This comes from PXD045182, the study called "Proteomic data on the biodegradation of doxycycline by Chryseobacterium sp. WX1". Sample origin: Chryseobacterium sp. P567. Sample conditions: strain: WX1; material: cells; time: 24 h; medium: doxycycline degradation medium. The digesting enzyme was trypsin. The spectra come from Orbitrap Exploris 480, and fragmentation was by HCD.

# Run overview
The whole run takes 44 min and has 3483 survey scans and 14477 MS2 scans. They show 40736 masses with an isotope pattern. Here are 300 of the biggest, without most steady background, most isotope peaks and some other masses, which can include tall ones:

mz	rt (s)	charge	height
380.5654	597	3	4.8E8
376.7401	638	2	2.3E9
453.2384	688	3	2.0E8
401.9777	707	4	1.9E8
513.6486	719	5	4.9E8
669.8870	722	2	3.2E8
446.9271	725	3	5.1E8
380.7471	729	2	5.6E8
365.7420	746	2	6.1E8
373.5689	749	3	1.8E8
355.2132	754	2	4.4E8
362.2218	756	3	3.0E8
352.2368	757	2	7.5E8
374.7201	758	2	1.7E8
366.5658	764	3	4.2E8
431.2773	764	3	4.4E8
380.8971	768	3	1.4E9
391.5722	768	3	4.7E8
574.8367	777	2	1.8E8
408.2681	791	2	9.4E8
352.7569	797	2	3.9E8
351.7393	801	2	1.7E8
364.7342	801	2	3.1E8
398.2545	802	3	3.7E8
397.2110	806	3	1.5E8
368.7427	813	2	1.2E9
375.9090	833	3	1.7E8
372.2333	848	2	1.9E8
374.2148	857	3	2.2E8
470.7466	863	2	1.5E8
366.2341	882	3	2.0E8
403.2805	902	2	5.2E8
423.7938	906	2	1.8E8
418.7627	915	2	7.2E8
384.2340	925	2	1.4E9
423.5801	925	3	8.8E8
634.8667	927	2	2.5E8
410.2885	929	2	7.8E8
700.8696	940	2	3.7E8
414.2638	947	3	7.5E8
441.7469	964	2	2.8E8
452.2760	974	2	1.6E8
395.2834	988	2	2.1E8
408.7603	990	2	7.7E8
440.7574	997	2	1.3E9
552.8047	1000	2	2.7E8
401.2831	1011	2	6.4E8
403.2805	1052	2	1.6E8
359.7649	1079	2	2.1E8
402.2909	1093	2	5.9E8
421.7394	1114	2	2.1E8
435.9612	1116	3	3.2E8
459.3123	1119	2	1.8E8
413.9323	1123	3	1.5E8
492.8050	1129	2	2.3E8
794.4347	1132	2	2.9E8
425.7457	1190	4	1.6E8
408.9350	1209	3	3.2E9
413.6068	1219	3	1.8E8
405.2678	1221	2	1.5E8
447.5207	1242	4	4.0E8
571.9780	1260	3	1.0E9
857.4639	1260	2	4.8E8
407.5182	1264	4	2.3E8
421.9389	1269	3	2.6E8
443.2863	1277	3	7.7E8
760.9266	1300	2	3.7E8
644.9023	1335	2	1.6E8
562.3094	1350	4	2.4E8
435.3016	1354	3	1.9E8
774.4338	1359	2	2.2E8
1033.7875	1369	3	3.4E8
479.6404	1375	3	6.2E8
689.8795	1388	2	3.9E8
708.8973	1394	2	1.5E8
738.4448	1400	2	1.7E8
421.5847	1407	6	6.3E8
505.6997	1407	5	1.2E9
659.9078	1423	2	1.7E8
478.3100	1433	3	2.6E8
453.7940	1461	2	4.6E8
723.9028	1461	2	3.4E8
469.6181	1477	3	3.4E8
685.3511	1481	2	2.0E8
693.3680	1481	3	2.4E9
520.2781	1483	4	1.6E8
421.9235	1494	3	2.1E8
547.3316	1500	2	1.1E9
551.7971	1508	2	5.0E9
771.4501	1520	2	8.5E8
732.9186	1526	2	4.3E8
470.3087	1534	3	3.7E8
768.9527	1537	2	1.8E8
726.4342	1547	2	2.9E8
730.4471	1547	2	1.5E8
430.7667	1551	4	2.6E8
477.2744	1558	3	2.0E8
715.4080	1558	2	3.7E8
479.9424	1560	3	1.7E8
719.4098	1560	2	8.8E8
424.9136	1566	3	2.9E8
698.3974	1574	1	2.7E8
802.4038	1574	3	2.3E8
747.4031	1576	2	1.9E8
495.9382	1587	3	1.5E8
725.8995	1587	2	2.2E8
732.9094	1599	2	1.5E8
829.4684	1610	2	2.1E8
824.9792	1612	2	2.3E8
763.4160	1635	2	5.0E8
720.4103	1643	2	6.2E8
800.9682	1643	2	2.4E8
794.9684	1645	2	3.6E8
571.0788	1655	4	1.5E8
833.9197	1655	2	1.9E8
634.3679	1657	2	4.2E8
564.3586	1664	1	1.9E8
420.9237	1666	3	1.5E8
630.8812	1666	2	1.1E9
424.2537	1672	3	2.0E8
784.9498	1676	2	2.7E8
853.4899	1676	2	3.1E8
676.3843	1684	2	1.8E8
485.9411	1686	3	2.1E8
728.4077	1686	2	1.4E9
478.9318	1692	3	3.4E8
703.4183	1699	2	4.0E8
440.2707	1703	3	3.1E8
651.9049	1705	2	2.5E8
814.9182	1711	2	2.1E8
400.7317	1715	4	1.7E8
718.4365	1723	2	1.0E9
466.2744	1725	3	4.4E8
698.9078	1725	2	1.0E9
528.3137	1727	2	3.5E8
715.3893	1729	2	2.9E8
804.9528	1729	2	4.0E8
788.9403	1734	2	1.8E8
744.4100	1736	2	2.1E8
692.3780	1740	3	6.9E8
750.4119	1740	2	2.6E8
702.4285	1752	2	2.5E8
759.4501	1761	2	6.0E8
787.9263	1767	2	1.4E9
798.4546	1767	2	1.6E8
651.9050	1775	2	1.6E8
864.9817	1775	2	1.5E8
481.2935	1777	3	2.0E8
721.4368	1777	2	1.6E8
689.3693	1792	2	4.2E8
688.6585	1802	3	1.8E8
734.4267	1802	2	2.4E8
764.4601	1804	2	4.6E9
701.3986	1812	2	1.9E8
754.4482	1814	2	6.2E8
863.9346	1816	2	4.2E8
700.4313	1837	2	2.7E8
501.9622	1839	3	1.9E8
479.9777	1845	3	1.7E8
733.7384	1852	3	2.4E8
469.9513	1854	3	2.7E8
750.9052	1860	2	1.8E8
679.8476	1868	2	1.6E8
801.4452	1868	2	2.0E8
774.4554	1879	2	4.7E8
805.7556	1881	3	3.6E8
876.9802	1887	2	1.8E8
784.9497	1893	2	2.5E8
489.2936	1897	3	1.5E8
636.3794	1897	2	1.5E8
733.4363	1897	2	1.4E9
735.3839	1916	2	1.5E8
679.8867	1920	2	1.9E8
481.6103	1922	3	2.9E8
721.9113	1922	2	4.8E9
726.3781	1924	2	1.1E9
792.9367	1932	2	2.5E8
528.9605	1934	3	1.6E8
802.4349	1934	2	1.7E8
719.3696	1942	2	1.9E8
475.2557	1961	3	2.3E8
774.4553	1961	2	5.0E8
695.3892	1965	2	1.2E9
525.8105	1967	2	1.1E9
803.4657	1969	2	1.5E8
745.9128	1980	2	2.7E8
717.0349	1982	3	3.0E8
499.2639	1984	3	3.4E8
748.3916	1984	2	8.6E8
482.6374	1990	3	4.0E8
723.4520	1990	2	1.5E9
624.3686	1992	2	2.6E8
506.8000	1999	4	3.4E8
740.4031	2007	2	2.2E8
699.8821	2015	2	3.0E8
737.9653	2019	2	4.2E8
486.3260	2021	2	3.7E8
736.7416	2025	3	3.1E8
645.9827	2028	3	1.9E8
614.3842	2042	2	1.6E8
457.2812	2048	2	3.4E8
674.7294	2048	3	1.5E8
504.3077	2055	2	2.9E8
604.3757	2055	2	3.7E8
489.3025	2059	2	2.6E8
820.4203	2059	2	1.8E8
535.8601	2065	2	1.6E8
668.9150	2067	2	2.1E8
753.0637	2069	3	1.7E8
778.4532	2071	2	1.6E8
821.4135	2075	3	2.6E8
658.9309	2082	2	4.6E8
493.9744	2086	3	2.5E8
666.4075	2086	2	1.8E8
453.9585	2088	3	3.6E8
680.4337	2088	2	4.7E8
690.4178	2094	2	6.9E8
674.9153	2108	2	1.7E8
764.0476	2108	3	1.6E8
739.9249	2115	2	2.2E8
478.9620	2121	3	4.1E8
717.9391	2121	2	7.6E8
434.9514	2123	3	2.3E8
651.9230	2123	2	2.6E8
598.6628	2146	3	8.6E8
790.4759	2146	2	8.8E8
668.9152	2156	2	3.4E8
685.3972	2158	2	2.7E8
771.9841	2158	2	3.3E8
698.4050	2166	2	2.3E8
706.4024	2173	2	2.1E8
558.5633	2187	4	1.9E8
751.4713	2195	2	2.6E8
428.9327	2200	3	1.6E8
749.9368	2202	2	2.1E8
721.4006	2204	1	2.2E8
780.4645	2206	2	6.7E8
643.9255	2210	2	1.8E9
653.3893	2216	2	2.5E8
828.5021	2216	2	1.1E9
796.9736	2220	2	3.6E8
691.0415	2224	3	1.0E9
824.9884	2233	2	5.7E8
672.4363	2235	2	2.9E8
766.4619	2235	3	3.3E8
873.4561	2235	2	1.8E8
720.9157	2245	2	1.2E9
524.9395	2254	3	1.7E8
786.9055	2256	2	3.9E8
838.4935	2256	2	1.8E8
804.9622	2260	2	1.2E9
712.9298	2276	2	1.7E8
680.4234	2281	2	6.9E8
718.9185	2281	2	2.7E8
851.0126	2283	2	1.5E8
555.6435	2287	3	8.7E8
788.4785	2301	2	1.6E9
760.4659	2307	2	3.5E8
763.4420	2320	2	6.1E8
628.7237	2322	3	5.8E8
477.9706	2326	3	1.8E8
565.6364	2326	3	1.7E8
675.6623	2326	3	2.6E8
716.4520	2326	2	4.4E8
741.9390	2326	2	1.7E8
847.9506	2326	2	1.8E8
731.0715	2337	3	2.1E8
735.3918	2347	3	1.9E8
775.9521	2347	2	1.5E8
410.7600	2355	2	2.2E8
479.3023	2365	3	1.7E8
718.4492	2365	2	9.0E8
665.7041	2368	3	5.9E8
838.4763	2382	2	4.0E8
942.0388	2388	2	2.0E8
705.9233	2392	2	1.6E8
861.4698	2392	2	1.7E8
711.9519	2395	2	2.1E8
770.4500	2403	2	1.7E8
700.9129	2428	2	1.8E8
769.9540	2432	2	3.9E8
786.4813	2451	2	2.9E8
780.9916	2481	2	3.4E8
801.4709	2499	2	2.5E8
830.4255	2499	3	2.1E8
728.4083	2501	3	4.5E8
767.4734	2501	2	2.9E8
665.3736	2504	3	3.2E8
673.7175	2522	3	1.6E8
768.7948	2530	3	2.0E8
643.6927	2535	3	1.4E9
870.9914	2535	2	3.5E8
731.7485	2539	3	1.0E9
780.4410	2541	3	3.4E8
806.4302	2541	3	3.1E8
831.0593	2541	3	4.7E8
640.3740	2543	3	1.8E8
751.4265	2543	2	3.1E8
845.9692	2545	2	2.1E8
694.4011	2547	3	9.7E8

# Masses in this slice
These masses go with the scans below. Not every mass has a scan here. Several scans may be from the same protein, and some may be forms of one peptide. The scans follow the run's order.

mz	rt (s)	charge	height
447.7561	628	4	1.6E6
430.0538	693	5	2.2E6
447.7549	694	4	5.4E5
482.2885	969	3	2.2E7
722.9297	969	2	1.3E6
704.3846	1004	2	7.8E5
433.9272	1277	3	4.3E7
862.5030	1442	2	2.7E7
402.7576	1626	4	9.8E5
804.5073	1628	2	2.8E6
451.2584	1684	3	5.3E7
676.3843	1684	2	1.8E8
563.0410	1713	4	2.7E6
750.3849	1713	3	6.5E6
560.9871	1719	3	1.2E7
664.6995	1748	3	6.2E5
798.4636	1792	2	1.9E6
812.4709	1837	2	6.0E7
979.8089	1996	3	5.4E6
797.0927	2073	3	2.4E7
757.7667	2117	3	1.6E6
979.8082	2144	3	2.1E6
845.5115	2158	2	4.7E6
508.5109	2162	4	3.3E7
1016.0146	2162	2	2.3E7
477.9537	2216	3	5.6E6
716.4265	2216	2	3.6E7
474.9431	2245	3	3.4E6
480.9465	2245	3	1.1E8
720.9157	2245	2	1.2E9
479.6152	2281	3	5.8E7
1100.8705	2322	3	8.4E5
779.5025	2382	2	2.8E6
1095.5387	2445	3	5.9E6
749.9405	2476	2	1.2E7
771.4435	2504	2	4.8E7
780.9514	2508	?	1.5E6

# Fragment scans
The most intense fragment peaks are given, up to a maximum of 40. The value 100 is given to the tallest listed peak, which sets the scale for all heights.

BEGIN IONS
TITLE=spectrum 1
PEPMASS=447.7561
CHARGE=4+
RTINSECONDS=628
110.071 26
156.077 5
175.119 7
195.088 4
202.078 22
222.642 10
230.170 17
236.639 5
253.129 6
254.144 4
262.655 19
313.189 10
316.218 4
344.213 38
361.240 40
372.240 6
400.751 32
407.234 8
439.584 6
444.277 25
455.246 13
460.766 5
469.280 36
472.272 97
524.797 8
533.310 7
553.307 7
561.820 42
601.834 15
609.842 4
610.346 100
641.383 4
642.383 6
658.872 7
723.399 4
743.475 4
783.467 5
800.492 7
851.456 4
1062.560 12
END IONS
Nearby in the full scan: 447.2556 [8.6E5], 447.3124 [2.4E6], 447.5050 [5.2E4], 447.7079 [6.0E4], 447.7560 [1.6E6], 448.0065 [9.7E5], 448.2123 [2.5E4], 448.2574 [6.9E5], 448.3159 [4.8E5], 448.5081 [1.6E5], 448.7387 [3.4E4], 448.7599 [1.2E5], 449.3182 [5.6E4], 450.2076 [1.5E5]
Assigned peaks: 175.12 y1; 743.48 y4; 372.24 y4^2; 800.49 y5; 400.75 y5^2; 469.28 y6^2; 313.19 y6^3; 533.31 y7^2; 561.82 y8^2; 610.35 y9^2; 407.23 y9^3; 658.87 y10^2; 439.58 y10^3; 344.21 b1; 472.27 b2; 723.40 b5; 851.46 b6; 783.47 y5-17; 460.77 y6-17^2; 524.80 y7-17^2; 553.31 y8-17^2; 601.83 y9-17^2; 455.25 b2-17; 316.22 a1; 444.28 a2; 195.09 internal HG; 110.07 imm H; 230.17 cleaved tag
Match: (tmt)-NQPPGQHGPNK(tmt)R [0.99]
Protein: Small ribosomal subunit protein uS4 (rpsD, A0A411DNE1, Chryseobacterium indologenes)

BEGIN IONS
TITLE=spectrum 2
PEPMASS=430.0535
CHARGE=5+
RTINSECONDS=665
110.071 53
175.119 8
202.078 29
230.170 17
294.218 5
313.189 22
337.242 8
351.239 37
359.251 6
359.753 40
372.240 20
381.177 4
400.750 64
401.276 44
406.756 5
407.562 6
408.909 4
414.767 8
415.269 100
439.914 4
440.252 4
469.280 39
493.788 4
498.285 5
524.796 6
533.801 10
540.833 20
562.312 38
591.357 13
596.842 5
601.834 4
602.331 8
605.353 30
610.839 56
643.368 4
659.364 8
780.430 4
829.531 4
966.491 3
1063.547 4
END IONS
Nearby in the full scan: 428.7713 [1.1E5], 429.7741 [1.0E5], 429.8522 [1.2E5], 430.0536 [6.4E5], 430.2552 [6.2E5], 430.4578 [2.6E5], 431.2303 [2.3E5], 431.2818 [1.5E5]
Against scan 1, the neutral mass is about 358.24 Da heavier. The peaks in common include scan 1's y1, y4^2, y5^2, y6^2 and y6^3.
Assigned peaks: 175.12 y1; 372.24 y4^2; 400.75 y5^2; 469.28 y6^2; 313.19 y6^3; 533.80 y7^2; 562.31 y8^2; 610.84 y9^2; 407.56 y9^3; 659.36 y10^2; 439.91 y10^3; 294.22 b1^2; 351.24 b2^2; 829.53 b3; 415.27 b3^2; 540.83 b6^2; 605.35 b7^2; 602.33 y9-17^2; 406.76 b3-17^2; 596.84 b7-17^2; 381.18 internal PPGQ(deam); 110.07 imm H; 230.17 cleaved tag; 440.25 y10^3 iso1
Match: (tmt)-K(tmt)NQPPGQ(deam)HGPNK(tmt)R [0.99]
Protein: Small ribosomal subunit protein uS4 (rpsD, A0A411DNE1, Chryseobacterium indologenes)

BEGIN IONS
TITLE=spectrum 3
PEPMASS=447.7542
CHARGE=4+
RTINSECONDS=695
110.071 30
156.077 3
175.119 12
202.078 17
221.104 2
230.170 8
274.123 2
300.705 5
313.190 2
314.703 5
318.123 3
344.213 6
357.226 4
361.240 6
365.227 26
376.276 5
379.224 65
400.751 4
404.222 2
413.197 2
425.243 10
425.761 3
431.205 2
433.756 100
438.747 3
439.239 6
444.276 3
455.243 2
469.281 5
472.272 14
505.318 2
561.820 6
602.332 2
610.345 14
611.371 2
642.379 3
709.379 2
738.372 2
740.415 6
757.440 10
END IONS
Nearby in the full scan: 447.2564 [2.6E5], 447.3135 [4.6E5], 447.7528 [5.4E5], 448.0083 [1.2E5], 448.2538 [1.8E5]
The same precursor as scan 1. The peaks in common include scan 1's b1, b2, y1, y5^2, y6^2, y6^3, y8^2 and y9^2.
Assigned peaks: 175.12 y1; 400.75 y5^2; 469.28 y6^2; 313.19 y6^3; 561.82 y8^2; 610.35 y9^2; 344.21 b1; 472.27 b2; 455.24 b2-17; 444.28 a2; 110.07 imm H; 230.17 cleaved tag
Match: (tmt)-NQPPGQHGPNK(tmt)R [0.99]
Protein: Small ribosomal subunit protein uS4 (rpsD, A0A411DNE1, Chryseobacterium indologenes)

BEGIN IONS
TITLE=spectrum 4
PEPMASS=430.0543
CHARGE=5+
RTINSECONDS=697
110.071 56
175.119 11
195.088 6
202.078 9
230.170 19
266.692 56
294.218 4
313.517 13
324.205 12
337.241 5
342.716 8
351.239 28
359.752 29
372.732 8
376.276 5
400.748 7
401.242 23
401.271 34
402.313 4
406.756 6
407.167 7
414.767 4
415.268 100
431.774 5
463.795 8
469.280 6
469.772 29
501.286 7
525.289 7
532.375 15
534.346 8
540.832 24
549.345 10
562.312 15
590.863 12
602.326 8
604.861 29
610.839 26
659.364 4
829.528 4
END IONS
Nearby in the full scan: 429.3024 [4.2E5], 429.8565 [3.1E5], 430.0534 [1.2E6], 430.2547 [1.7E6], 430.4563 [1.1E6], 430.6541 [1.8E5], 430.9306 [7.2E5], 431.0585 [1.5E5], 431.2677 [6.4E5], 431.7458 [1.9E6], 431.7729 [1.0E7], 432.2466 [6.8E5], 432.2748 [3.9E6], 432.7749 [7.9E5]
The same precursor as scan 2. A modification may sit on another residue here, which would move the fragments between the two sites. Recurring here: scan 2's b2^2, b3, b3^2, b6^2, y1, y8^2, y9^2 and y10^2.
Assigned peaks: 175.12 y1; 532.38 y2; 266.69 y2^2; 324.21 y3^2; 372.73 y4^2; 401.24 y5^2; 469.77 y6^2; 313.52 y6^3; 562.31 y8^2; 610.84 y9^2; 659.36 y10^2; 294.22 b1^2; 351.24 b2^2; 829.53 b3; 415.27 b3^2; 463.80 b4^2; 540.83 b6^2; 604.86 b7^2; 525.29 y7-17^2; 602.33 y9-17^2; 406.76 b3-17^2; 195.09 internal HG; 407.17 internal HGPN(deam); 110.07 imm H; 230.17 cleaved tag
Match: (tmt)-K(tmt)NQPPGQHGPN(deam)K(tmt)R [0.99]
Protein: Small ribosomal subunit protein uS4 (rpsD, A0A411DNE1, Chryseobacterium indologenes)

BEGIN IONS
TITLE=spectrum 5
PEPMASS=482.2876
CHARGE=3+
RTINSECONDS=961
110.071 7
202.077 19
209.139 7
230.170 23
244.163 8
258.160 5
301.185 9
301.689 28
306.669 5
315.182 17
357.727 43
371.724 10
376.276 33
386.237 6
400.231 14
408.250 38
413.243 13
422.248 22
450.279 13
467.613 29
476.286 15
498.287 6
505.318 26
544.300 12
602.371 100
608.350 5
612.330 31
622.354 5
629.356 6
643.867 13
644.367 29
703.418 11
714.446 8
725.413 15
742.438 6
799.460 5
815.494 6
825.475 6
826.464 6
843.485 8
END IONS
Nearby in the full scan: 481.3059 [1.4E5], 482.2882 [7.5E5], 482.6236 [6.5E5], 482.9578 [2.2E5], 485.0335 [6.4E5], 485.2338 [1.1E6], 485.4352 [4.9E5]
Assigned peaks: 376.28 y1; 505.32 y2; 602.37 y3; 301.69 y3^2; 703.42 y4; 258.16 b2^2; 629.36 b3; 315.18 b3^2; 742.44 b4; 371.72 b4^2; 843.49 b5; 422.25 b5^2; 498.29 b2-17; 612.33 b3-17; 306.67 b3-17^2; 725.41 b4-17; 825.48 b5-18; 826.46 b5-17; 413.24 b5-18^2; 714.45 a4; 815.49 a5; 476.29 prec-18^3; 230.17 cleaved tag
Match: (tmt)-RENLTPEK(tmt) [0.99]
Protein: NADP-dependent malic enzyme (EU348_20275, A0A411DSP2, Chryseobacterium indologenes)

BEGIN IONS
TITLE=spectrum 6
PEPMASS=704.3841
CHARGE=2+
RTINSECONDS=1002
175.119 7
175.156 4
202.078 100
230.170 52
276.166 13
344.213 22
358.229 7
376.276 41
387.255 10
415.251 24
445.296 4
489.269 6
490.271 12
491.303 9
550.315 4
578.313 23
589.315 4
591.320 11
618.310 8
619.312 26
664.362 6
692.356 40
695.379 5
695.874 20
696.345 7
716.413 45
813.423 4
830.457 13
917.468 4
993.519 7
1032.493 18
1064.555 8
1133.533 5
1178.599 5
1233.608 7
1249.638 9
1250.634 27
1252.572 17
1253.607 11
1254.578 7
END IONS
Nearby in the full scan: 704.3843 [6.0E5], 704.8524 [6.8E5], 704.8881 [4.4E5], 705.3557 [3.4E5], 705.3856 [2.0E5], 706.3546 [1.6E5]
Assigned peaks: 376.28 y1; 491.30 y2; 716.41 y4; 830.46 y5; 993.52 y6; 1064.56 y7; 344.21 b1; 415.25 b2; 578.31 b3; 692.36 b4; 917.47 b6; 1032.49 b7; 813.42 y5-17; 387.26 a2; 550.32 a3; 664.36 a4; 695.38 prec-18^2; 695.87 prec-17^2; 230.17 cleaved tag
Match: (tmt)-NAYNPQDK(tmt) [0.99]
Protein: TolC family protein (EU348_02265, A0A411DI96, Chryseobacterium indologenes)

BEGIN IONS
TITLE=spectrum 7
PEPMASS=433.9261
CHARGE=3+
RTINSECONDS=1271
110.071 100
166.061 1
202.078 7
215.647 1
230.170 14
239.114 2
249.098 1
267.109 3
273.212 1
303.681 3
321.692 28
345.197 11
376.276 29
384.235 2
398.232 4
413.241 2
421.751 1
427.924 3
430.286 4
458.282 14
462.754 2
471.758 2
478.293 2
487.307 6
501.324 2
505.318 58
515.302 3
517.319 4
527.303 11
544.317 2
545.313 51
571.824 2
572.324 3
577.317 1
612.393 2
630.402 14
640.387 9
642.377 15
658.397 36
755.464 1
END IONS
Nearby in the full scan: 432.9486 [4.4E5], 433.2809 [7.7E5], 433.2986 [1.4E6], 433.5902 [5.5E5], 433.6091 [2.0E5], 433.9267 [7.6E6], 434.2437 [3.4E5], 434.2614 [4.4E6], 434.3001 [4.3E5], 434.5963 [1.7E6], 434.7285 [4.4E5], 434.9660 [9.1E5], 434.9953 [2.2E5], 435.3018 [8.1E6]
Assigned peaks: 376.28 y1; 505.32 y2; 642.38 y3; 321.69 y3^2; 755.46 y4; 421.75 y5^2; 478.29 y6^2; 345.20 b1; 458.28 b2; 545.31 b3; 658.40 b4; 398.23 b5^2; 462.75 b6^2; 487.31 y2-18; 413.24 y5-17^2; 527.30 b3-18; 640.39 b4-18; 430.29 a2; 517.32 a3; 630.40 a4; 427.92 prec-18^3; 239.11 internal HE-28; 249.10 internal HE-18; 267.11 internal HE; 110.07 imm H; 230.17 cleaved tag
Match: (tmt)-DISLHEK(tmt) [0.99]
Protein: Bifunctional purine biosynthesis protein PurH (purH, A0A411DM61, Chryseobacterium indologenes)

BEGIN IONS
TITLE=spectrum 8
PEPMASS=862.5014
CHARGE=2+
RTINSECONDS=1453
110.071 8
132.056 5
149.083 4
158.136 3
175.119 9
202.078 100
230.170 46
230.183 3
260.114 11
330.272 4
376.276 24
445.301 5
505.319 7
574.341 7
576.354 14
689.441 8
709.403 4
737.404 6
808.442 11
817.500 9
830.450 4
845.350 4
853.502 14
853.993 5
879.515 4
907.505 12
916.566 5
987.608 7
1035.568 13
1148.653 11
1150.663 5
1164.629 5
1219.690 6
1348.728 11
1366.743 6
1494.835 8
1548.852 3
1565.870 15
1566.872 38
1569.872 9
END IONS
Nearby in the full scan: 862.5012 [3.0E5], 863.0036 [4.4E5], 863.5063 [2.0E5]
Assigned peaks: 376.28 y1; 505.32 y2; 576.35 y3; 689.44 y4; 817.50 y5; 916.57 y6; 987.61 y7; 1150.66 y8; 1366.74 y10; 445.30 b2; 574.34 b3; 737.40 b4; 808.44 b5; 907.51 b6; 1035.57 b7; 1148.65 b8; 1219.69 b9; 1348.73 b10; 330.27 a1; 879.52 a6; 853.50 prec-18^2; 853.99 prec-17^2; 230.17 cleaved tag
Match: K(tmt)SEYAVQLAEK(tmt) [0.80] or (tmt)-KSEYAVQLAEK(tmt) [0.20]
Too few site-determining ions to place the modification firmly.
Protein: a variant or close relative of Small ribosomal subunit protein uS4 (rpsD, A0A411DNE1, Chryseobacterium indologenes)

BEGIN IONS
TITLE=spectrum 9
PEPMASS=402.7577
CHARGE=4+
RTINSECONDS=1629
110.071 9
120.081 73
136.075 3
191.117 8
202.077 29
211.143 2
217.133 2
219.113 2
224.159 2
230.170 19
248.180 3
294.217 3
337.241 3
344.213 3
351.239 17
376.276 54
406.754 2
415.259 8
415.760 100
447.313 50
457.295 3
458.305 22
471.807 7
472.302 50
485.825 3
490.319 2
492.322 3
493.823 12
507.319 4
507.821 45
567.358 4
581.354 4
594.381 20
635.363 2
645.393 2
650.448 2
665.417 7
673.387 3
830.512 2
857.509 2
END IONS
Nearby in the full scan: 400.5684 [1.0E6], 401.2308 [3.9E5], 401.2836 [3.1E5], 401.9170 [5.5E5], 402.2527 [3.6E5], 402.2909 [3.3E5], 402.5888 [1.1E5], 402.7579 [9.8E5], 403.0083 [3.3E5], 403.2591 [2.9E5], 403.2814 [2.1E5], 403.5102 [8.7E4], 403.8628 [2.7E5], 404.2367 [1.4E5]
Assigned peaks: 376.28 y1; 447.31 y2; 224.16 y2^2; 594.38 y3; 665.42 y4; 294.22 b1^2; 351.24 b2^2; 830.51 b3; 415.76 b3^2; 472.30 b4^2; 507.82 b5^2; 581.35 b6^2; 406.75 b3-18^2; 191.12 internal AF-28; 219.11 internal AF; 120.08 imm F; 230.17 cleaved tag
Match: (tmt)-K(tmt)NEIAFAK(tmt) [0.99]
Protein: a variant or close relative of TolC family protein (EU348_02265, A0A411DI96, Chryseobacterium indologenes)

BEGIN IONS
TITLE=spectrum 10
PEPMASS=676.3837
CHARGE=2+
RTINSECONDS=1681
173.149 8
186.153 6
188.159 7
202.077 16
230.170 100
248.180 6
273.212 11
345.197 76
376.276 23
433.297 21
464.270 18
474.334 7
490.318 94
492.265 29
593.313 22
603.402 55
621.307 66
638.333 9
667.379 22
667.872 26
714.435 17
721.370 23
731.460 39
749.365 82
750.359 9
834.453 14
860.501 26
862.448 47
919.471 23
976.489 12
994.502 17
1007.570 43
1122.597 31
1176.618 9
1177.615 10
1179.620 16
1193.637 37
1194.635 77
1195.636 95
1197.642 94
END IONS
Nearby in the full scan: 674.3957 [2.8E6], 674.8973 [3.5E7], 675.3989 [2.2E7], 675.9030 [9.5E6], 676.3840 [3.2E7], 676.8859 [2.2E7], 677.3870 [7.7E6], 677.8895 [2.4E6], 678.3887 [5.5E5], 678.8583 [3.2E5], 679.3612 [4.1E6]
Assigned peaks: 376.28 y1; 433.30 y2; 490.32 y3; 603.40 y4; 731.46 y5; 860.50 y6; 1007.57 y7; 345.20 b1; 492.27 b2; 621.31 b3; 749.37 b4; 862.45 b5; 919.47 b6; 976.49 b7; 714.44 y5-17; 464.27 a2; 593.31 a3; 721.37 a4; 834.45 a5; 667.38 prec-18^2; 667.87 prec-17^2; 230.17 cleaved tag
Match: (tmt)-DFEQLGGK(tmt) [0.99]
Protein: Bifunctional purine biosynthesis protein PurH (purH, A0A411DM61, Chryseobacterium indologenes)

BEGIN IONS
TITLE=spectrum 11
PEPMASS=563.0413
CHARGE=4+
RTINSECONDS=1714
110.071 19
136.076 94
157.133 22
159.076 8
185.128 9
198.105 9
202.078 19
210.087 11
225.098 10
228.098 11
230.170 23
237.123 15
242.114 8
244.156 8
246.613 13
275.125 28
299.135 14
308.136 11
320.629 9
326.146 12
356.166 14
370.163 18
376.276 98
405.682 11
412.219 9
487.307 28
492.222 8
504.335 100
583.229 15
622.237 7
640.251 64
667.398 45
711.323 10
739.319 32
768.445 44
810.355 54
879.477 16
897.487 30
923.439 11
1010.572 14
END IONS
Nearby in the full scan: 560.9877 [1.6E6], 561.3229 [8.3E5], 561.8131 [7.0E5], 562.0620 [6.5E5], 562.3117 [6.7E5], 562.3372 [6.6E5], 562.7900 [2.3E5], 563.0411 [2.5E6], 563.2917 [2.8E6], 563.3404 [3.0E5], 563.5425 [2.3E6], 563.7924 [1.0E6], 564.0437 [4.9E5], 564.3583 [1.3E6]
Assigned peaks: 376.28 y1; 504.34 y2; 667.40 y3; 768.45 y4; 897.49 y5; 1010.57 y6; 225.10 b2; 326.15 b3; 583.23 b5; 640.25 b6; 320.63 b6^2; 739.32 b7; 370.16 b7^2; 810.36 b8; 405.68 b8^2; 923.44 b9; 487.31 y2-17; 244.16 y2-17^2; 879.48 y5-18; 308.14 b3-18; 622.24 b6-18; 711.32 a7; 157.13 internal AI-28; 159.08 internal GT; 185.13 internal AI; 110.07 imm H; 136.08 imm Y; 230.17 cleaved tag
Match: HSTPC(cam)GVAIGTSALETYQK(tmt) [0.99]
Protein: Bifunctional purine biosynthesis protein PurH (purH, A0A411DM61, Chryseobacterium indologenes)

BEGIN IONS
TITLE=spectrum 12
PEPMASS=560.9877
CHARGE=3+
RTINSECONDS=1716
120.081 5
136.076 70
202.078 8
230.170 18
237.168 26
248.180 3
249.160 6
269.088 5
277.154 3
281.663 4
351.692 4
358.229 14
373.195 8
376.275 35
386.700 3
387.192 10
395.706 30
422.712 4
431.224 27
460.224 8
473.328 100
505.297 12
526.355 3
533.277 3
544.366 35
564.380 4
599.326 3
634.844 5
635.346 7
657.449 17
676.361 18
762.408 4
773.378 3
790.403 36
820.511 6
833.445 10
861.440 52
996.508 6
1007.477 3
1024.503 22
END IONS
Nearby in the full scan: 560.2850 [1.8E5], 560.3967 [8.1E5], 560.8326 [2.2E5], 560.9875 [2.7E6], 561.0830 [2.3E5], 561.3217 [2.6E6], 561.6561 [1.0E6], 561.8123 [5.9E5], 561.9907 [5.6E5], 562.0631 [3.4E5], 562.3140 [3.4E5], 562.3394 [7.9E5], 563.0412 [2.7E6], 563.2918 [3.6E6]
Assigned peaks: 376.28 y1; 473.33 y2; 237.17 y2^2; 544.37 y3; 657.45 y4; 820.51 y5; 358.23 b1; 505.30 b2; 676.36 b4; 790.40 b5; 861.44 b6; 1024.50 b7; 526.36 y3-18; 773.38 b5-17; 1007.48 b7-17; 762.41 a5; 833.45 a6; 996.51 a7; 249.16 internal YI-28; 277.15 internal YI; 120.08 imm F; 136.08 imm Y; 230.17 cleaved tag
Match: (tmt)-QFGNNAYIAPK(tmt) [0.99]
Protein: Diacylglycerol kinase (EU348_09090, A0A411DU42, Chryseobacterium indologenes)

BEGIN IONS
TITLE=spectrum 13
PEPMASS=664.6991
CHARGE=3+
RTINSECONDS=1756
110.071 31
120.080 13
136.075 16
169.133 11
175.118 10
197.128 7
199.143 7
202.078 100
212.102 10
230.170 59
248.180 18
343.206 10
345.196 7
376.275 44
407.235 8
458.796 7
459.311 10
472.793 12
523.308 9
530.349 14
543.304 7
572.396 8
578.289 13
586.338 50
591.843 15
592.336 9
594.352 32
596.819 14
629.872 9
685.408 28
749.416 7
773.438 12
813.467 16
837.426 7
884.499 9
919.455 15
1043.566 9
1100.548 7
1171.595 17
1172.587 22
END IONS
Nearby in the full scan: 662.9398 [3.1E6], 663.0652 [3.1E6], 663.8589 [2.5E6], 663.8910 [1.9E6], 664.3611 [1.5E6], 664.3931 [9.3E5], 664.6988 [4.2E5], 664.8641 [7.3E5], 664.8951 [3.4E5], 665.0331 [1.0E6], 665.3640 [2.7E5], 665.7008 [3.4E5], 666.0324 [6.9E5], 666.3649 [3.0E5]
Assigned peaks: 376.28 y1; 523.31 y2; 594.35 y3; 837.43 y5; 586.34 b4; 685.41 b5; 813.47 b6; 884.50 b7; 459.31 y2-64; 530.35 y3-64; 773.44 y5-64; 230.17 cleaved tag
Match: (tmt)-GALDVQATGINEAM(ox)K(tmt) [0.99]
Protein: NADP-dependent malic enzyme (EU348_20275, A0A411DSP2, Chryseobacterium indologenes)

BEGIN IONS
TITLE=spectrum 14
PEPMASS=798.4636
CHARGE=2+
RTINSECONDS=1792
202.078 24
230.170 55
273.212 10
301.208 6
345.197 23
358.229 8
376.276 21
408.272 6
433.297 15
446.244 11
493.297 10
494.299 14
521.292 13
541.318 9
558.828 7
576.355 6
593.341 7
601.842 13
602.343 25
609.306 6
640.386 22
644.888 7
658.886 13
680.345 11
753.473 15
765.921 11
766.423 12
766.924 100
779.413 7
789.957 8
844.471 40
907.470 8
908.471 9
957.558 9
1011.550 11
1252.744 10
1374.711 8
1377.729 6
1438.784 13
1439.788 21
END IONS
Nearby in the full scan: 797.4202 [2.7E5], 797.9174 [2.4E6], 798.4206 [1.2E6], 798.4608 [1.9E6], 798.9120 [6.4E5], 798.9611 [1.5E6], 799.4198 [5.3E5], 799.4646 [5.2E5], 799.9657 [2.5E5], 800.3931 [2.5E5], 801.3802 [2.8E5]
Assigned peaks: 376.28 y1; 576.36 y3; 446.24 b2; 609.31 b3; 680.35 b4; 779.41 b5; 907.47 b6; 230.17 cleaved tag; 908.47 b6 iso1
Match: (tmt)-SEYAVQLAEK(tmt) [0.80] or something unlisted [0.20]
Protein: a variant or close relative of Small ribosomal subunit protein uS4 (rpsD, A0A411DNE1, Chryseobacterium indologenes), if the peptide is right

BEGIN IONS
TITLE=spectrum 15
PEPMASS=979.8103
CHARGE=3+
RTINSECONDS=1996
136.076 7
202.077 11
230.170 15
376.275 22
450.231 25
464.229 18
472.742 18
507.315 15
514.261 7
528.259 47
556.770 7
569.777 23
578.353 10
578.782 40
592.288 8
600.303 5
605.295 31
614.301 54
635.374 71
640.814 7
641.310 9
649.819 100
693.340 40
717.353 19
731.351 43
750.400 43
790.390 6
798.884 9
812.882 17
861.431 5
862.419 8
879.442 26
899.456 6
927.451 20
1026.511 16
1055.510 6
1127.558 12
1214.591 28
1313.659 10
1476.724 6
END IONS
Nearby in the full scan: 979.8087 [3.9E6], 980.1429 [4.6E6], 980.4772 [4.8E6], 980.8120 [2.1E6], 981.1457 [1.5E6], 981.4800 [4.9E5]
Assigned peaks: 376.28 y1; 507.32 y2; 578.35 y3; 635.37 y4; 750.40 y5; 879.44 y6; 1026.51 y7; 1127.56 y8; 1214.59 y9; 1313.66 y10; 1476.72 y11; 693.34 b4; 790.39 b5; 927.45 b6; 464.23 b6^2; 1055.51 b7; 528.26 b7^2; 578.78 b8^2; 614.30 b9^2; 649.82 b10^2; 731.35 b11^2; 812.88 b12^2; 862.42 b13^2; 861.43 y6-18; 569.78 b8-18^2; 605.30 b9-18^2; 640.81 b10-18^2; 641.31 b10-17^2; 899.46 a6; 136.08 imm Y; 230.17 cleaved tag
Match: (tmt)-YGENPHQTAAYYVSTFEN(deam)GAMK(tmt) [0.99]
Protein: Bifunctional purine biosynthesis protein PurH (purH, A0A411DM61, Chryseobacterium indologenes)

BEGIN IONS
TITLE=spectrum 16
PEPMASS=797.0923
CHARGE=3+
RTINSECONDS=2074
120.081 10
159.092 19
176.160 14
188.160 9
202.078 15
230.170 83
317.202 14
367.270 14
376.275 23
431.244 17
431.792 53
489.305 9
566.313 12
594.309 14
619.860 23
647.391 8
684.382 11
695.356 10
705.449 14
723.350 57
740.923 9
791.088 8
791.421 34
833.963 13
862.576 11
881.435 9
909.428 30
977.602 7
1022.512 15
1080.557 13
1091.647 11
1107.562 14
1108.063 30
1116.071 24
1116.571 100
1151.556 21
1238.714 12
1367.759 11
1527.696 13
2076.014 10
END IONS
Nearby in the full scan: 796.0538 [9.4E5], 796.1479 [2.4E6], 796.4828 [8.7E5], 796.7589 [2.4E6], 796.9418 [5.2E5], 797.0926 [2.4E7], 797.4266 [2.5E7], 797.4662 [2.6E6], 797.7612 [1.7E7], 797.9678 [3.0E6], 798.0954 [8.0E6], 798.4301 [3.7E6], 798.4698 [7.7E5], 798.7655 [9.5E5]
Assigned peaks: 376.28 y1; 367.27 y2^2; 862.58 y3; 431.79 y3^2; 977.60 y4; 489.31 y4^2; 1091.65 y5; 1238.71 y6; 619.86 y6^2; 1367.76 y7; 684.38 y7^2; 740.92 y8^2; 833.96 y9^2; 317.20 b1; 431.24 b2; 594.31 b3; 723.35 b4; 909.43 b5; 1022.51 b6; 1151.56 b7; 1527.70 b10; 566.31 a3; 695.36 a4; 881.44 a5; 791.09 prec-18^3; 791.42 prec-17^3; 120.08 imm F; 159.09 imm W; 230.17 cleaved tag
Match: (tmt)-SNYEWLQ(deam)FNDEK(tmt)K(tmt) [0.99]
Protein: Small ribosomal subunit protein uS4 (rpsD, A0A411DNE1, Chryseobacterium indologenes)

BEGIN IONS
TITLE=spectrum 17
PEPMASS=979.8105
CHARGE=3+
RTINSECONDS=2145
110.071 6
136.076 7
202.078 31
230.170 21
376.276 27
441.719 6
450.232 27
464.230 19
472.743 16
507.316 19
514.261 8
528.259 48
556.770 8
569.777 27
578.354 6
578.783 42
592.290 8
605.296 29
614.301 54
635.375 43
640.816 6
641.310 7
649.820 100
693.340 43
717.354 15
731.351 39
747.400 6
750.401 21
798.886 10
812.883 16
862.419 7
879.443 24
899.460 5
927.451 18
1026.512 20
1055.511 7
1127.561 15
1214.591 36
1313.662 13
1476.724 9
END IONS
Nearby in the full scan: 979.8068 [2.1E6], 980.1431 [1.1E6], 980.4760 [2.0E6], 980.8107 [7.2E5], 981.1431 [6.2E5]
Same precursor as scan 15, but 2 min later. Recurring here: scan 15's y4, y5, y6, y7, y8, y9, y10 and y11.
Assigned peaks: 376.28 y1; 507.32 y2; 578.35 y3; 635.38 y4; 750.40 y5; 879.44 y6; 1026.51 y7; 1127.56 y8; 1214.59 y9; 1313.66 y10; 1476.72 y11; 693.34 b4; 927.45 b6; 464.23 b6^2; 1055.51 b7; 528.26 b7^2; 578.78 b8^2; 614.30 b9^2; 649.82 b10^2; 731.35 b11^2; 812.88 b12^2; 862.42 b13^2; 569.78 b8-18^2; 605.30 b9-18^2; 640.82 b10-18^2; 641.31 b10-17^2; 899.46 a6; 110.07 imm H; 136.08 imm Y; 230.17 cleaved tag
Match: (tmt)-YGENPHQTAAYYVSTFEN(deam)GAMK(tmt) [0.99]
Protein: Bifunctional purine biosynthesis protein PurH (purH, A0A411DM61, Chryseobacterium indologenes)

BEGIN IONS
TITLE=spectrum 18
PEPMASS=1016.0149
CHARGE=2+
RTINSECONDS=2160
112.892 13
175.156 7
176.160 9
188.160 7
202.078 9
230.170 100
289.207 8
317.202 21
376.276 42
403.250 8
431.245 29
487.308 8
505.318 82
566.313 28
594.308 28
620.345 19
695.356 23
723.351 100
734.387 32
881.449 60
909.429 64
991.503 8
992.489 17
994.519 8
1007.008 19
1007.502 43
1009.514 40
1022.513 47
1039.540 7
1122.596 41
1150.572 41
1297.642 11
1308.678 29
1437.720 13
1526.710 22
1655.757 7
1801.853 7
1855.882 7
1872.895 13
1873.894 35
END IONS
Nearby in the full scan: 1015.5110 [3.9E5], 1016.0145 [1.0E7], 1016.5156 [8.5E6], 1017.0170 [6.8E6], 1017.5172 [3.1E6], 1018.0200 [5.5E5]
Against scan 16, this peptide measures about 358.24 Da lighter. The peaks in common include that scan's b1, b2, b3, b4, b5, b6 and y1. Moved by the same mass: scan 16's y7 to 1009.51 (y6 here).
Assigned peaks: 376.28 y1; 505.32 y2; 620.35 y3; 734.39 y4; 881.45 y5; 1009.51 y6; 1122.60 y7; 1308.68 y8; 1437.72 y9; 317.20 b1; 431.25 b2; 594.31 b3; 723.35 b4; 909.43 b5; 1022.51 b6; 1150.57 b7; 1297.64 b8; 1526.71 b10; 1655.76 b11; 487.31 y2-18; 991.50 y6-18; 992.49 y6-17; 289.21 a1; 403.25 a2; 566.31 a3; 695.36 a4; 994.52 a6; 1007.01 prec-18^2; 1007.50 prec-17^2; 230.17 cleaved tag
Match: (tmt)-SNYEWLQFNDEK(tmt) [0.99]
Protein: Small ribosomal subunit protein uS4 (rpsD, A0A411DNE1, Chryseobacterium indologenes)

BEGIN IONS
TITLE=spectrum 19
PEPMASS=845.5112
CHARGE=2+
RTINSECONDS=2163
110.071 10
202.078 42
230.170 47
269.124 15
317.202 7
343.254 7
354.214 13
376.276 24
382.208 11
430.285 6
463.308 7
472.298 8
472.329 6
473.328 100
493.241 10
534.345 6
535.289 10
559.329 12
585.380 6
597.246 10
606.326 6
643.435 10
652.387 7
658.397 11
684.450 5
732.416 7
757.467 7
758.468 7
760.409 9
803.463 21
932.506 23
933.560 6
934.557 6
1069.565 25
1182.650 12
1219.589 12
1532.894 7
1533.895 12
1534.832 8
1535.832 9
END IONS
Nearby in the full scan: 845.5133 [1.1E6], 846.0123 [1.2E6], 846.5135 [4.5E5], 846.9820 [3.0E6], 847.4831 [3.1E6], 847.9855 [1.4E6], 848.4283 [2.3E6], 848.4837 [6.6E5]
Assigned peaks: 376.28 y1; 463.31 y2; 534.35 y3; 933.56 y7; 317.20 b1; 430.29 b2; 559.33 b3; 658.40 b4; 757.47 b5; 230.17 cleaved tag; 934.56 y7 iso1
Match: (tmt)-SLEVVTNALASK(tmt) [0.99]
Protein: Small ribosomal subunit protein uS4 (rpsD, A0A411DNE1, Chryseobacterium indologenes)

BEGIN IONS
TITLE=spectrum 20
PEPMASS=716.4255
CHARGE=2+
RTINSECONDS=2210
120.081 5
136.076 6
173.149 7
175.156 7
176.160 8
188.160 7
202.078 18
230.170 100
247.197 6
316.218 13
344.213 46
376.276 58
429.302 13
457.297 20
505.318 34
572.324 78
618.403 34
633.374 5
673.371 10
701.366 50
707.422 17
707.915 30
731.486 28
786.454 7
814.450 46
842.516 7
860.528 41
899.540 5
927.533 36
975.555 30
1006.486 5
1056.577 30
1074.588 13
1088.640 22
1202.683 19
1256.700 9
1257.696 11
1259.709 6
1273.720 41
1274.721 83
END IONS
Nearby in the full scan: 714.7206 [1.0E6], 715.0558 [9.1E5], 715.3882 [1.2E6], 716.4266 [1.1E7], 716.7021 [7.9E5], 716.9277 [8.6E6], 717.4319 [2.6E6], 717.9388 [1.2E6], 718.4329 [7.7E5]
Assigned peaks: 376.28 y1; 505.32 y2; 618.40 y3; 731.49 y4; 860.53 y5; 975.56 y6; 1088.64 y7; 344.21 b1; 457.30 b2; 572.32 b3; 701.37 b4; 814.45 b5; 927.53 b6; 1056.58 b7; 842.52 y5-18; 316.22 a1; 429.30 a2; 673.37 a4; 786.45 a5; 899.54 a6; 707.42 prec-18^2; 707.92 prec-17^2; 230.17 cleaved tag
Match: (tmt)-NLDELLEK(tmt) [0.90] or (tmt)-NIDELLEK(tmt) [0.10]
Mass alone cannot separate the I and L versions.
Protein: Diacylglycerol kinase (EU348_09090, A0A411DU42, Chryseobacterium indologenes)

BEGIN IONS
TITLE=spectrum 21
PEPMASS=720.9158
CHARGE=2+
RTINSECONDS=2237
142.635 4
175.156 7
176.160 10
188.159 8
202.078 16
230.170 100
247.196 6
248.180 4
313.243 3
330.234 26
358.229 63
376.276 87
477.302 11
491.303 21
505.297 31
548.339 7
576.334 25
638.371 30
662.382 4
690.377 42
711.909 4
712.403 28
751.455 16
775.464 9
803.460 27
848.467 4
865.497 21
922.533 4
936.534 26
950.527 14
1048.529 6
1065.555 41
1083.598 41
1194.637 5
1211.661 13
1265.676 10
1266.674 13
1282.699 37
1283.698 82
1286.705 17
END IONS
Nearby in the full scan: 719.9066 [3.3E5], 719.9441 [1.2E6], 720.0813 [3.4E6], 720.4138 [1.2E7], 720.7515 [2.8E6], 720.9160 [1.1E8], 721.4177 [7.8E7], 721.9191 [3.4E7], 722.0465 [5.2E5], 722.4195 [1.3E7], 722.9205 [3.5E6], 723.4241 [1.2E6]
Assigned peaks: 376.28 y1; 491.30 y2; 638.37 y3; 751.46 y4; 865.50 y5; 936.53 y6; 1083.60 y7; 358.23 b1; 505.30 b2; 576.33 b3; 690.38 b4; 803.46 b5; 950.53 b6; 1065.56 b7; 848.47 y5-17; 1048.53 b7-17; 330.23 a1; 477.30 a2; 548.34 a3; 662.38 a4; 775.46 a5; 922.53 a6; 711.91 prec-18^2; 712.40 prec-17^2; 230.17 cleaved tag
Match: (tmt)-QFANLFDK(tmt) [0.99]
Protein: Small ribosomal subunit protein uS4 (rpsD, A0A411DNE1, Chryseobacterium indologenes)

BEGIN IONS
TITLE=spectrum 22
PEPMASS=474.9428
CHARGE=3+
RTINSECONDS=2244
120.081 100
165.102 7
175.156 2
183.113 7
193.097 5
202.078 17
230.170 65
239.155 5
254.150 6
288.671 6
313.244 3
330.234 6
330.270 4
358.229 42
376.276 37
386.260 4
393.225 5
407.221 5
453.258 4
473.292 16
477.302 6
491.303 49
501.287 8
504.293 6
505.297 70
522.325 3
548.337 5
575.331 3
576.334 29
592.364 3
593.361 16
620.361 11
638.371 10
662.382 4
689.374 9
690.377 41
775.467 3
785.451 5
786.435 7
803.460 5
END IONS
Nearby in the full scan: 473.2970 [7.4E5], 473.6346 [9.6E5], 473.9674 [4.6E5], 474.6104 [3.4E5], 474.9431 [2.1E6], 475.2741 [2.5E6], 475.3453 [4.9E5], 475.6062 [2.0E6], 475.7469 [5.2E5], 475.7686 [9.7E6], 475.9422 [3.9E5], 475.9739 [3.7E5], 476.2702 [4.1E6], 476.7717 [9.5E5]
Relative to scan 21, this peptide measures about 18.01 Da lighter. Recurring here: that scan's b1, b2, b3, b4, b5 and y1. Shifted by that mass: scan 21's y2 to 473.29, y3 to 620.36.
Assigned peaks: 376.28 y1; 473.29 y2; 620.36 y3; 358.23 b1; 505.30 b2; 576.33 b3; 690.38 b4; 803.46 b5; 785.45 b5-18; 786.44 b5-17; 330.23 a1; 477.30 a2; 548.34 a3; 662.38 a4; 775.47 a5; 120.08 imm F; 230.17 cleaved tag
Match: (tmt)-QFANLFD(-h2o)K(tmt) [0.55] or something unlisted [0.45]
Protein: Small ribosomal subunit protein uS4 (rpsD, A0A411DNE1, Chryseobacterium indologenes), if the peptide is right

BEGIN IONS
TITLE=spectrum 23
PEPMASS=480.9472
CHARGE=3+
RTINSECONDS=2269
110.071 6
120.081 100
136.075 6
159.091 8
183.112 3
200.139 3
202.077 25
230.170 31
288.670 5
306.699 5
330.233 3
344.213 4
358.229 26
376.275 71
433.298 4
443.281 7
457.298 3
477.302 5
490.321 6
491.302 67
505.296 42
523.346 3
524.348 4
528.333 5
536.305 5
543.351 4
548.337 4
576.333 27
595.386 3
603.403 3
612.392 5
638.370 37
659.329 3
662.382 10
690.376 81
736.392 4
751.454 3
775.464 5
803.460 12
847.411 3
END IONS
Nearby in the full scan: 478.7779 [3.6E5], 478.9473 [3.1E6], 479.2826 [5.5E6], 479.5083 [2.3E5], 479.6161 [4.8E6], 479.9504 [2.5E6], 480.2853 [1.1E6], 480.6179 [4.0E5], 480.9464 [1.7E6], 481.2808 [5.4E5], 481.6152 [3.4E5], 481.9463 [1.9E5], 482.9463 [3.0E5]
The same neutral mass as scan 21, at another charge. Recurring here: scan 21's b2, b3, b4, b5, y1, y2, y3 and y4.
Assigned peaks: 376.28 y1; 491.30 y2; 638.37 y3; 751.45 y4; 358.23 b1; 505.30 b2; 576.33 b3; 690.38 b4; 803.46 b5; 330.23 a1; 477.30 a2; 548.34 a3; 662.38 a4; 775.46 a5; 120.08 imm F; 230.17 cleaved tag
Match: (tmt)-QFANLFDK(tmt) [0.99]
Protein: Small ribosomal subunit protein uS4 (rpsD, A0A411DNE1, Chryseobacterium indologenes)

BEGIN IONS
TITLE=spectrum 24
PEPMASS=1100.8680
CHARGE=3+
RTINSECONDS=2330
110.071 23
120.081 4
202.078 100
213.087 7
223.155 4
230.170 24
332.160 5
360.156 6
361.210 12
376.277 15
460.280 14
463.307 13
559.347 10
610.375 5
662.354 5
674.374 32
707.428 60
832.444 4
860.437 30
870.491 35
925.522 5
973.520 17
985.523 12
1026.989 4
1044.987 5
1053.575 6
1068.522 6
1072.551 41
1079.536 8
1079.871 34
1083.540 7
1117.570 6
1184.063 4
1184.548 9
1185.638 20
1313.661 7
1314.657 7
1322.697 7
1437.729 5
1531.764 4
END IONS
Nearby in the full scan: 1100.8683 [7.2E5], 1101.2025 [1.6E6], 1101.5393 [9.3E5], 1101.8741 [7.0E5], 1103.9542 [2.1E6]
Assigned peaks: 376.28 y1; 463.31 y2; 610.38 y3; 707.43 y4; 870.49 y5; 985.52 y6; 1072.55 y7; 1185.64 y8; 1322.70 y9; 1437.73 y10; 361.21 b1; 460.28 b2; 559.35 b3; 674.37 b4; 860.44 b6; 973.52 b7; 1313.66 b10; 1531.76 b12; 223.16 y2-18^2; 832.44 a6; 213.09 internal PD; 332.16 internal PFS; 360.16 internal PDF; 110.07 imm H; 120.08 imm F; 230.17 cleaved tag; 1314.66 b10 iso1
Match: (tmt)-MVVDGEIQPDFAMNSDHLSDYPFSK(tmt) [0.85] or something unlisted [0.15]

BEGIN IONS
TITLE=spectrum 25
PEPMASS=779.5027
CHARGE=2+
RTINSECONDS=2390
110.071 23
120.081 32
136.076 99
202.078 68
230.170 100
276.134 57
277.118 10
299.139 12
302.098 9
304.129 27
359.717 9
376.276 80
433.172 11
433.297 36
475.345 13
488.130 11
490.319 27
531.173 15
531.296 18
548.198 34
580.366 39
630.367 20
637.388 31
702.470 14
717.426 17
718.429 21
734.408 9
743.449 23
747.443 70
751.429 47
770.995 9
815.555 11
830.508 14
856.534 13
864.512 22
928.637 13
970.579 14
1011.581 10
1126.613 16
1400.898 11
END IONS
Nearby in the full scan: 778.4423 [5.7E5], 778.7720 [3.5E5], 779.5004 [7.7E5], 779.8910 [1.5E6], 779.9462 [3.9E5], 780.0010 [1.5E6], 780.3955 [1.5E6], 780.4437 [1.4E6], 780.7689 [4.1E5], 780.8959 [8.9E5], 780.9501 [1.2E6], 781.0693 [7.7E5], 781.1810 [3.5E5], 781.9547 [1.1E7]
Assigned peaks: 376.28 y1; 475.35 y2; 702.47 y4; 815.56 y5; 928.64 y6; 531.30 b3; 630.37 b4; 743.45 b5; 856.53 b6; 970.58 b7; 771.00 prec-17^2; 230.17 cleaved tag
Match: (tmt)-ATEVIINIVK(tmt) [0.99]
Protein: Peptidase T (pepT, A0A411DRV4, Chryseobacterium indologenes)

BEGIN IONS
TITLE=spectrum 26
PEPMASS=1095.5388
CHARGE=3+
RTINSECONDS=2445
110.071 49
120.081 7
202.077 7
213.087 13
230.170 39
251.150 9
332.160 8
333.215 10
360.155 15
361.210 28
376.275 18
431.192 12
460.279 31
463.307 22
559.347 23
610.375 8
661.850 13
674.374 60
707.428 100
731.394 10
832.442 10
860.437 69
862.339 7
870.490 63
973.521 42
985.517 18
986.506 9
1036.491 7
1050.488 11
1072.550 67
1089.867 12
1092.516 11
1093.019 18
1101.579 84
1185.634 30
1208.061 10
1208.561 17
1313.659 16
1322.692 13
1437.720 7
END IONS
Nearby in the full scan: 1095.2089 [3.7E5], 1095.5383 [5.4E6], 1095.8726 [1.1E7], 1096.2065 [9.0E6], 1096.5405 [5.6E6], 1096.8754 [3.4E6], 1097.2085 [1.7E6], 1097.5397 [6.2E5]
Assigned peaks: 376.28 y1; 463.31 y2; 610.38 y3; 707.43 y4; 870.49 y5; 985.52 y6; 1072.55 y7; 1185.63 y8; 1322.69 y9; 661.85 y9^2; 1437.72 y10; 1092.52 y17^2; 361.21 b1; 460.28 b2; 559.35 b3; 674.37 b4; 731.39 b5; 860.44 b6; 973.52 b7; 1101.58 b8; 1313.66 b10; 1050.49 b17^2; 1208.06 b20^2; 333.22 a1; 832.44 a6; 1089.87 prec-17^3; 213.09 internal PD; 251.15 internal HL; 332.16 internal PFS; 360.16 internal PDF; 431.19 internal PDFA; 110.07 imm H; 120.08 imm F; 230.17 cleaved tag; 1093.02 y17^2 iso1; 1208.56 b20^2 iso1
Match: (tmt)-MVVDGEIQPDFAMNADHLSDYPFSK(tmt) [0.99]
Protein: NADP-dependent malic enzyme (EU348_20275, A0A411DSP2, Chryseobacterium indologenes)

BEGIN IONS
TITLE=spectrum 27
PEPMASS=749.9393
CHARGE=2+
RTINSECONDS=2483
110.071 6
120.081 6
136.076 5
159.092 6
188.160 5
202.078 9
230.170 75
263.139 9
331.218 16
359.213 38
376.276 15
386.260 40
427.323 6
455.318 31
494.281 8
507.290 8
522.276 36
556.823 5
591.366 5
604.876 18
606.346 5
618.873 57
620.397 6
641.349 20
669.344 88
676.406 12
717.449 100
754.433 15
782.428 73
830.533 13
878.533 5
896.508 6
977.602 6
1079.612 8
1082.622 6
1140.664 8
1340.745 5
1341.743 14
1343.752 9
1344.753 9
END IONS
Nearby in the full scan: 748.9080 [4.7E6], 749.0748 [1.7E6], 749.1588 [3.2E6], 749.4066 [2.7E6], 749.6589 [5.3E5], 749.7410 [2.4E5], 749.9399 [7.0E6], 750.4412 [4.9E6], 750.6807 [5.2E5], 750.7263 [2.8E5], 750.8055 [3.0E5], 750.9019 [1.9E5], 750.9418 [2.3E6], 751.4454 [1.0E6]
Assigned peaks: 263.14 y2; 620.40 y3; 717.45 y4; 830.53 y5; 977.60 y6; 1140.66 y7; 359.21 b1; 522.28 b2; 669.34 b3; 782.43 b4; 618.87 b6^2; 331.22 a1; 494.28 a2; 641.35 a3; 754.43 a4; 427.32 internal PK(tmt)-28; 455.32 internal PK(tmt); 120.08 imm F; 136.08 imm Y; 230.17 cleaved tag
Match: (tmt)-EYFIPK(tmt)PF [0.99]
Protein: NADP-dependent malic enzyme (EU348_20275, A0A411DSP2, Chryseobacterium indologenes)

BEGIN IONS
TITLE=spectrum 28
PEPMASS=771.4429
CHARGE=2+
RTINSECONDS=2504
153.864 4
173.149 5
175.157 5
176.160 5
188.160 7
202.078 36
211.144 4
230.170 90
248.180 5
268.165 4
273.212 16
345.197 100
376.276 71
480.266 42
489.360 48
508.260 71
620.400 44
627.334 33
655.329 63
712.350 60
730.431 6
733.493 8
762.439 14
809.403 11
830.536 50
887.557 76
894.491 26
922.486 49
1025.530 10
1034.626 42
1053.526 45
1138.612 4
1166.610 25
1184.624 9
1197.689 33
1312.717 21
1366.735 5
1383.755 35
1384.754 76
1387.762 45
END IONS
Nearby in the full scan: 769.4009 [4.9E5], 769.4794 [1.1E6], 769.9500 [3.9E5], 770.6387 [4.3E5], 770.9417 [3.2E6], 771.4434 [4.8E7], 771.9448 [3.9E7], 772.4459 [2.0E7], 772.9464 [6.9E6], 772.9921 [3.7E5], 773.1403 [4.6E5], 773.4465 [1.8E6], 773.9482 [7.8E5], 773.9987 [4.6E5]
Assigned peaks: 376.28 y1; 489.36 y2; 620.40 y3; 830.54 y5; 887.56 y6; 1034.63 y7; 1197.69 y8; 345.20 b1; 508.26 b2; 655.33 b3; 712.35 b4; 809.40 b5; 922.49 b6; 1053.53 b7; 1166.61 b8; 480.27 a2; 627.33 a3; 894.49 a6; 1025.53 a7; 1138.61 a8; 762.44 prec-18^2; 211.14 internal PL; 268.17 internal GPL; 230.17 cleaved tag
Match: (tmt)-DYFGPLMLK(tmt) [0.99]
Protein: NADP-dependent malic enzyme (EU348_20275, A0A411DSP2, Chryseobacterium indologenes)

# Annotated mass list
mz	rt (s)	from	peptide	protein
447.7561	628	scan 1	(tmt)-NQPPGQHGPNK(tmt)R	rpsD
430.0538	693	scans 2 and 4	(tmt)-K(tmt)NQPPGQHGPN(deam)K(tmt)R	rpsD
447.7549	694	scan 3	(tmt)-NQPPGQHGPNK(tmt)R	rpsD
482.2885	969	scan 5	(tmt)-RENLTPEK(tmt)	NADP-dependent malic enzyme (A0A411DSP2)
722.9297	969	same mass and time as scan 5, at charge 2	(tmt)-RENLTPEK(tmt)	NADP-dependent malic enzyme (A0A411DSP2)
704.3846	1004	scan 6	(tmt)-NAYNPQDK(tmt)	TolC family protein (A0A411DI96)
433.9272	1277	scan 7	(tmt)-DISLHEK(tmt)	purH
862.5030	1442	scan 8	K(tmt)SEYAVQLAEK(tmt) (site uncertain)	a variant or close relative of rpsD
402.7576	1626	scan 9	(tmt)-K(tmt)NEIAFAK(tmt)	a variant or close relative of TolC family protein (A0A411DI96)
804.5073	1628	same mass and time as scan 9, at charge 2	(tmt)-K(tmt)NEIAFAK(tmt)	a variant or close relative of TolC family protein (A0A411DI96)
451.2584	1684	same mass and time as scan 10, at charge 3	(tmt)-DFEQLGGK(tmt)	purH
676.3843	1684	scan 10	(tmt)-DFEQLGGK(tmt)	purH
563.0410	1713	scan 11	HSTPC(cam)GVAIGTSALETYQK(tmt)	purH
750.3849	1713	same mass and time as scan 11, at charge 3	HSTPC(cam)GVAIGTSALETYQK(tmt)	purH
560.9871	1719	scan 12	(tmt)-QFGNNAYIAPK(tmt)	Diacylglycerol kinase (A0A411DU42)
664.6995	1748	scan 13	(tmt)-GALDVQATGINEAM(ox)K(tmt)	NADP-dependent malic enzyme (A0A411DSP2)
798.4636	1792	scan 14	(tmt)-SEYAVQLAEK(tmt) (uncertain)	a variant or close relative of rpsD, if the peptide is right
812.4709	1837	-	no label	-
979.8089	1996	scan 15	(tmt)-YGENPHQTAAYYVSTFEN(deam)GAMK(tmt)	purH
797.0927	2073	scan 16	(tmt)-SNYEWLQ(deam)FNDEK(tmt)K(tmt)	rpsD
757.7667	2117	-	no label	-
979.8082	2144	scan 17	(tmt)-YGENPHQTAAYYVSTFEN(deam)GAMK(tmt)	purH
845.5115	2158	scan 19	(tmt)-SLEVVTNALASK(tmt)	rpsD
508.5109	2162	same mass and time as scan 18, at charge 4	(tmt)-SNYEWLQFNDEK(tmt)	rpsD
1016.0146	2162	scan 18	(tmt)-SNYEWLQFNDEK(tmt)	rpsD
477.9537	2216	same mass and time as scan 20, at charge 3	(tmt)-NLDELLEK(tmt)	Diacylglycerol kinase (A0A411DU42)
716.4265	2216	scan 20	(tmt)-NLDELLEK(tmt)	Diacylglycerol kinase (A0A411DU42)
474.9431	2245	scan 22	(tmt)-QFANLFD(-h2o)K(tmt) (uncertain)	rpsD, if the peptide is right
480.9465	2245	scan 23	(tmt)-QFANLFDK(tmt)	rpsD
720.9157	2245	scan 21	(tmt)-QFANLFDK(tmt)	rpsD
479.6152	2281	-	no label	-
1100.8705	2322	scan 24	(tmt)-MVVDGEIQPDFAMNSDHLSDYPFSK(tmt)	-
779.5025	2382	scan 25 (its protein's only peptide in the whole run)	(tmt)-ATEVIINIVK(tmt)	pepT (rests on one peptide)
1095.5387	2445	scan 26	(tmt)-MVVDGEIQPDFAMNADHLSDYPFSK(tmt)	NADP-dependent malic enzyme (A0A411DSP2)
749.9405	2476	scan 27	(tmt)-EYFIPK(tmt)PF	NADP-dependent malic enzyme (A0A411DSP2)
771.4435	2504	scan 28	(tmt)-DYFGPLMLK(tmt)	NADP-dependent malic enzyme (A0A411DSP2)
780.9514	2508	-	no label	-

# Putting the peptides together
- Scans 1, 2, 3, 4, 8, 16, 18, 19, 21 and 23: 7 peptides of Small ribosomal subunit protein uS4 (rpsD, A0A411DNE1, Chryseobacterium indologenes) or of its close relatives. Scans 14 and 22 may belong here too.
- Scans 5, 13, 26, 27 and 28: 5 peptides of NADP-dependent malic enzyme (EU348_20275, A0A411DSP2, Chryseobacterium indologenes). These scans cover residues 236-243, 335-349, 382-389, 540-548 and 664-688 of its 761 residues.
- Scans 6 and 9: 2 peptides of TolC family protein (EU348_02265, A0A411DI96, Chryseobacterium indologenes) or of its close relatives.
- Scans 7, 10, 11, 15 and 17: 4 peptides of Bifunctional purine biosynthesis protein PurH (purH, A0A411DM61, Chryseobacterium indologenes). These scans cover residues 113-119, 211-240 and 271-289 of its 505 residues.
- Scans 12 and 20: 2 peptides of Diacylglycerol kinase (EU348_09090, A0A411DU42, Chryseobacterium indologenes). These scans cover residues 99-106 and 191-201 of its 283 residues.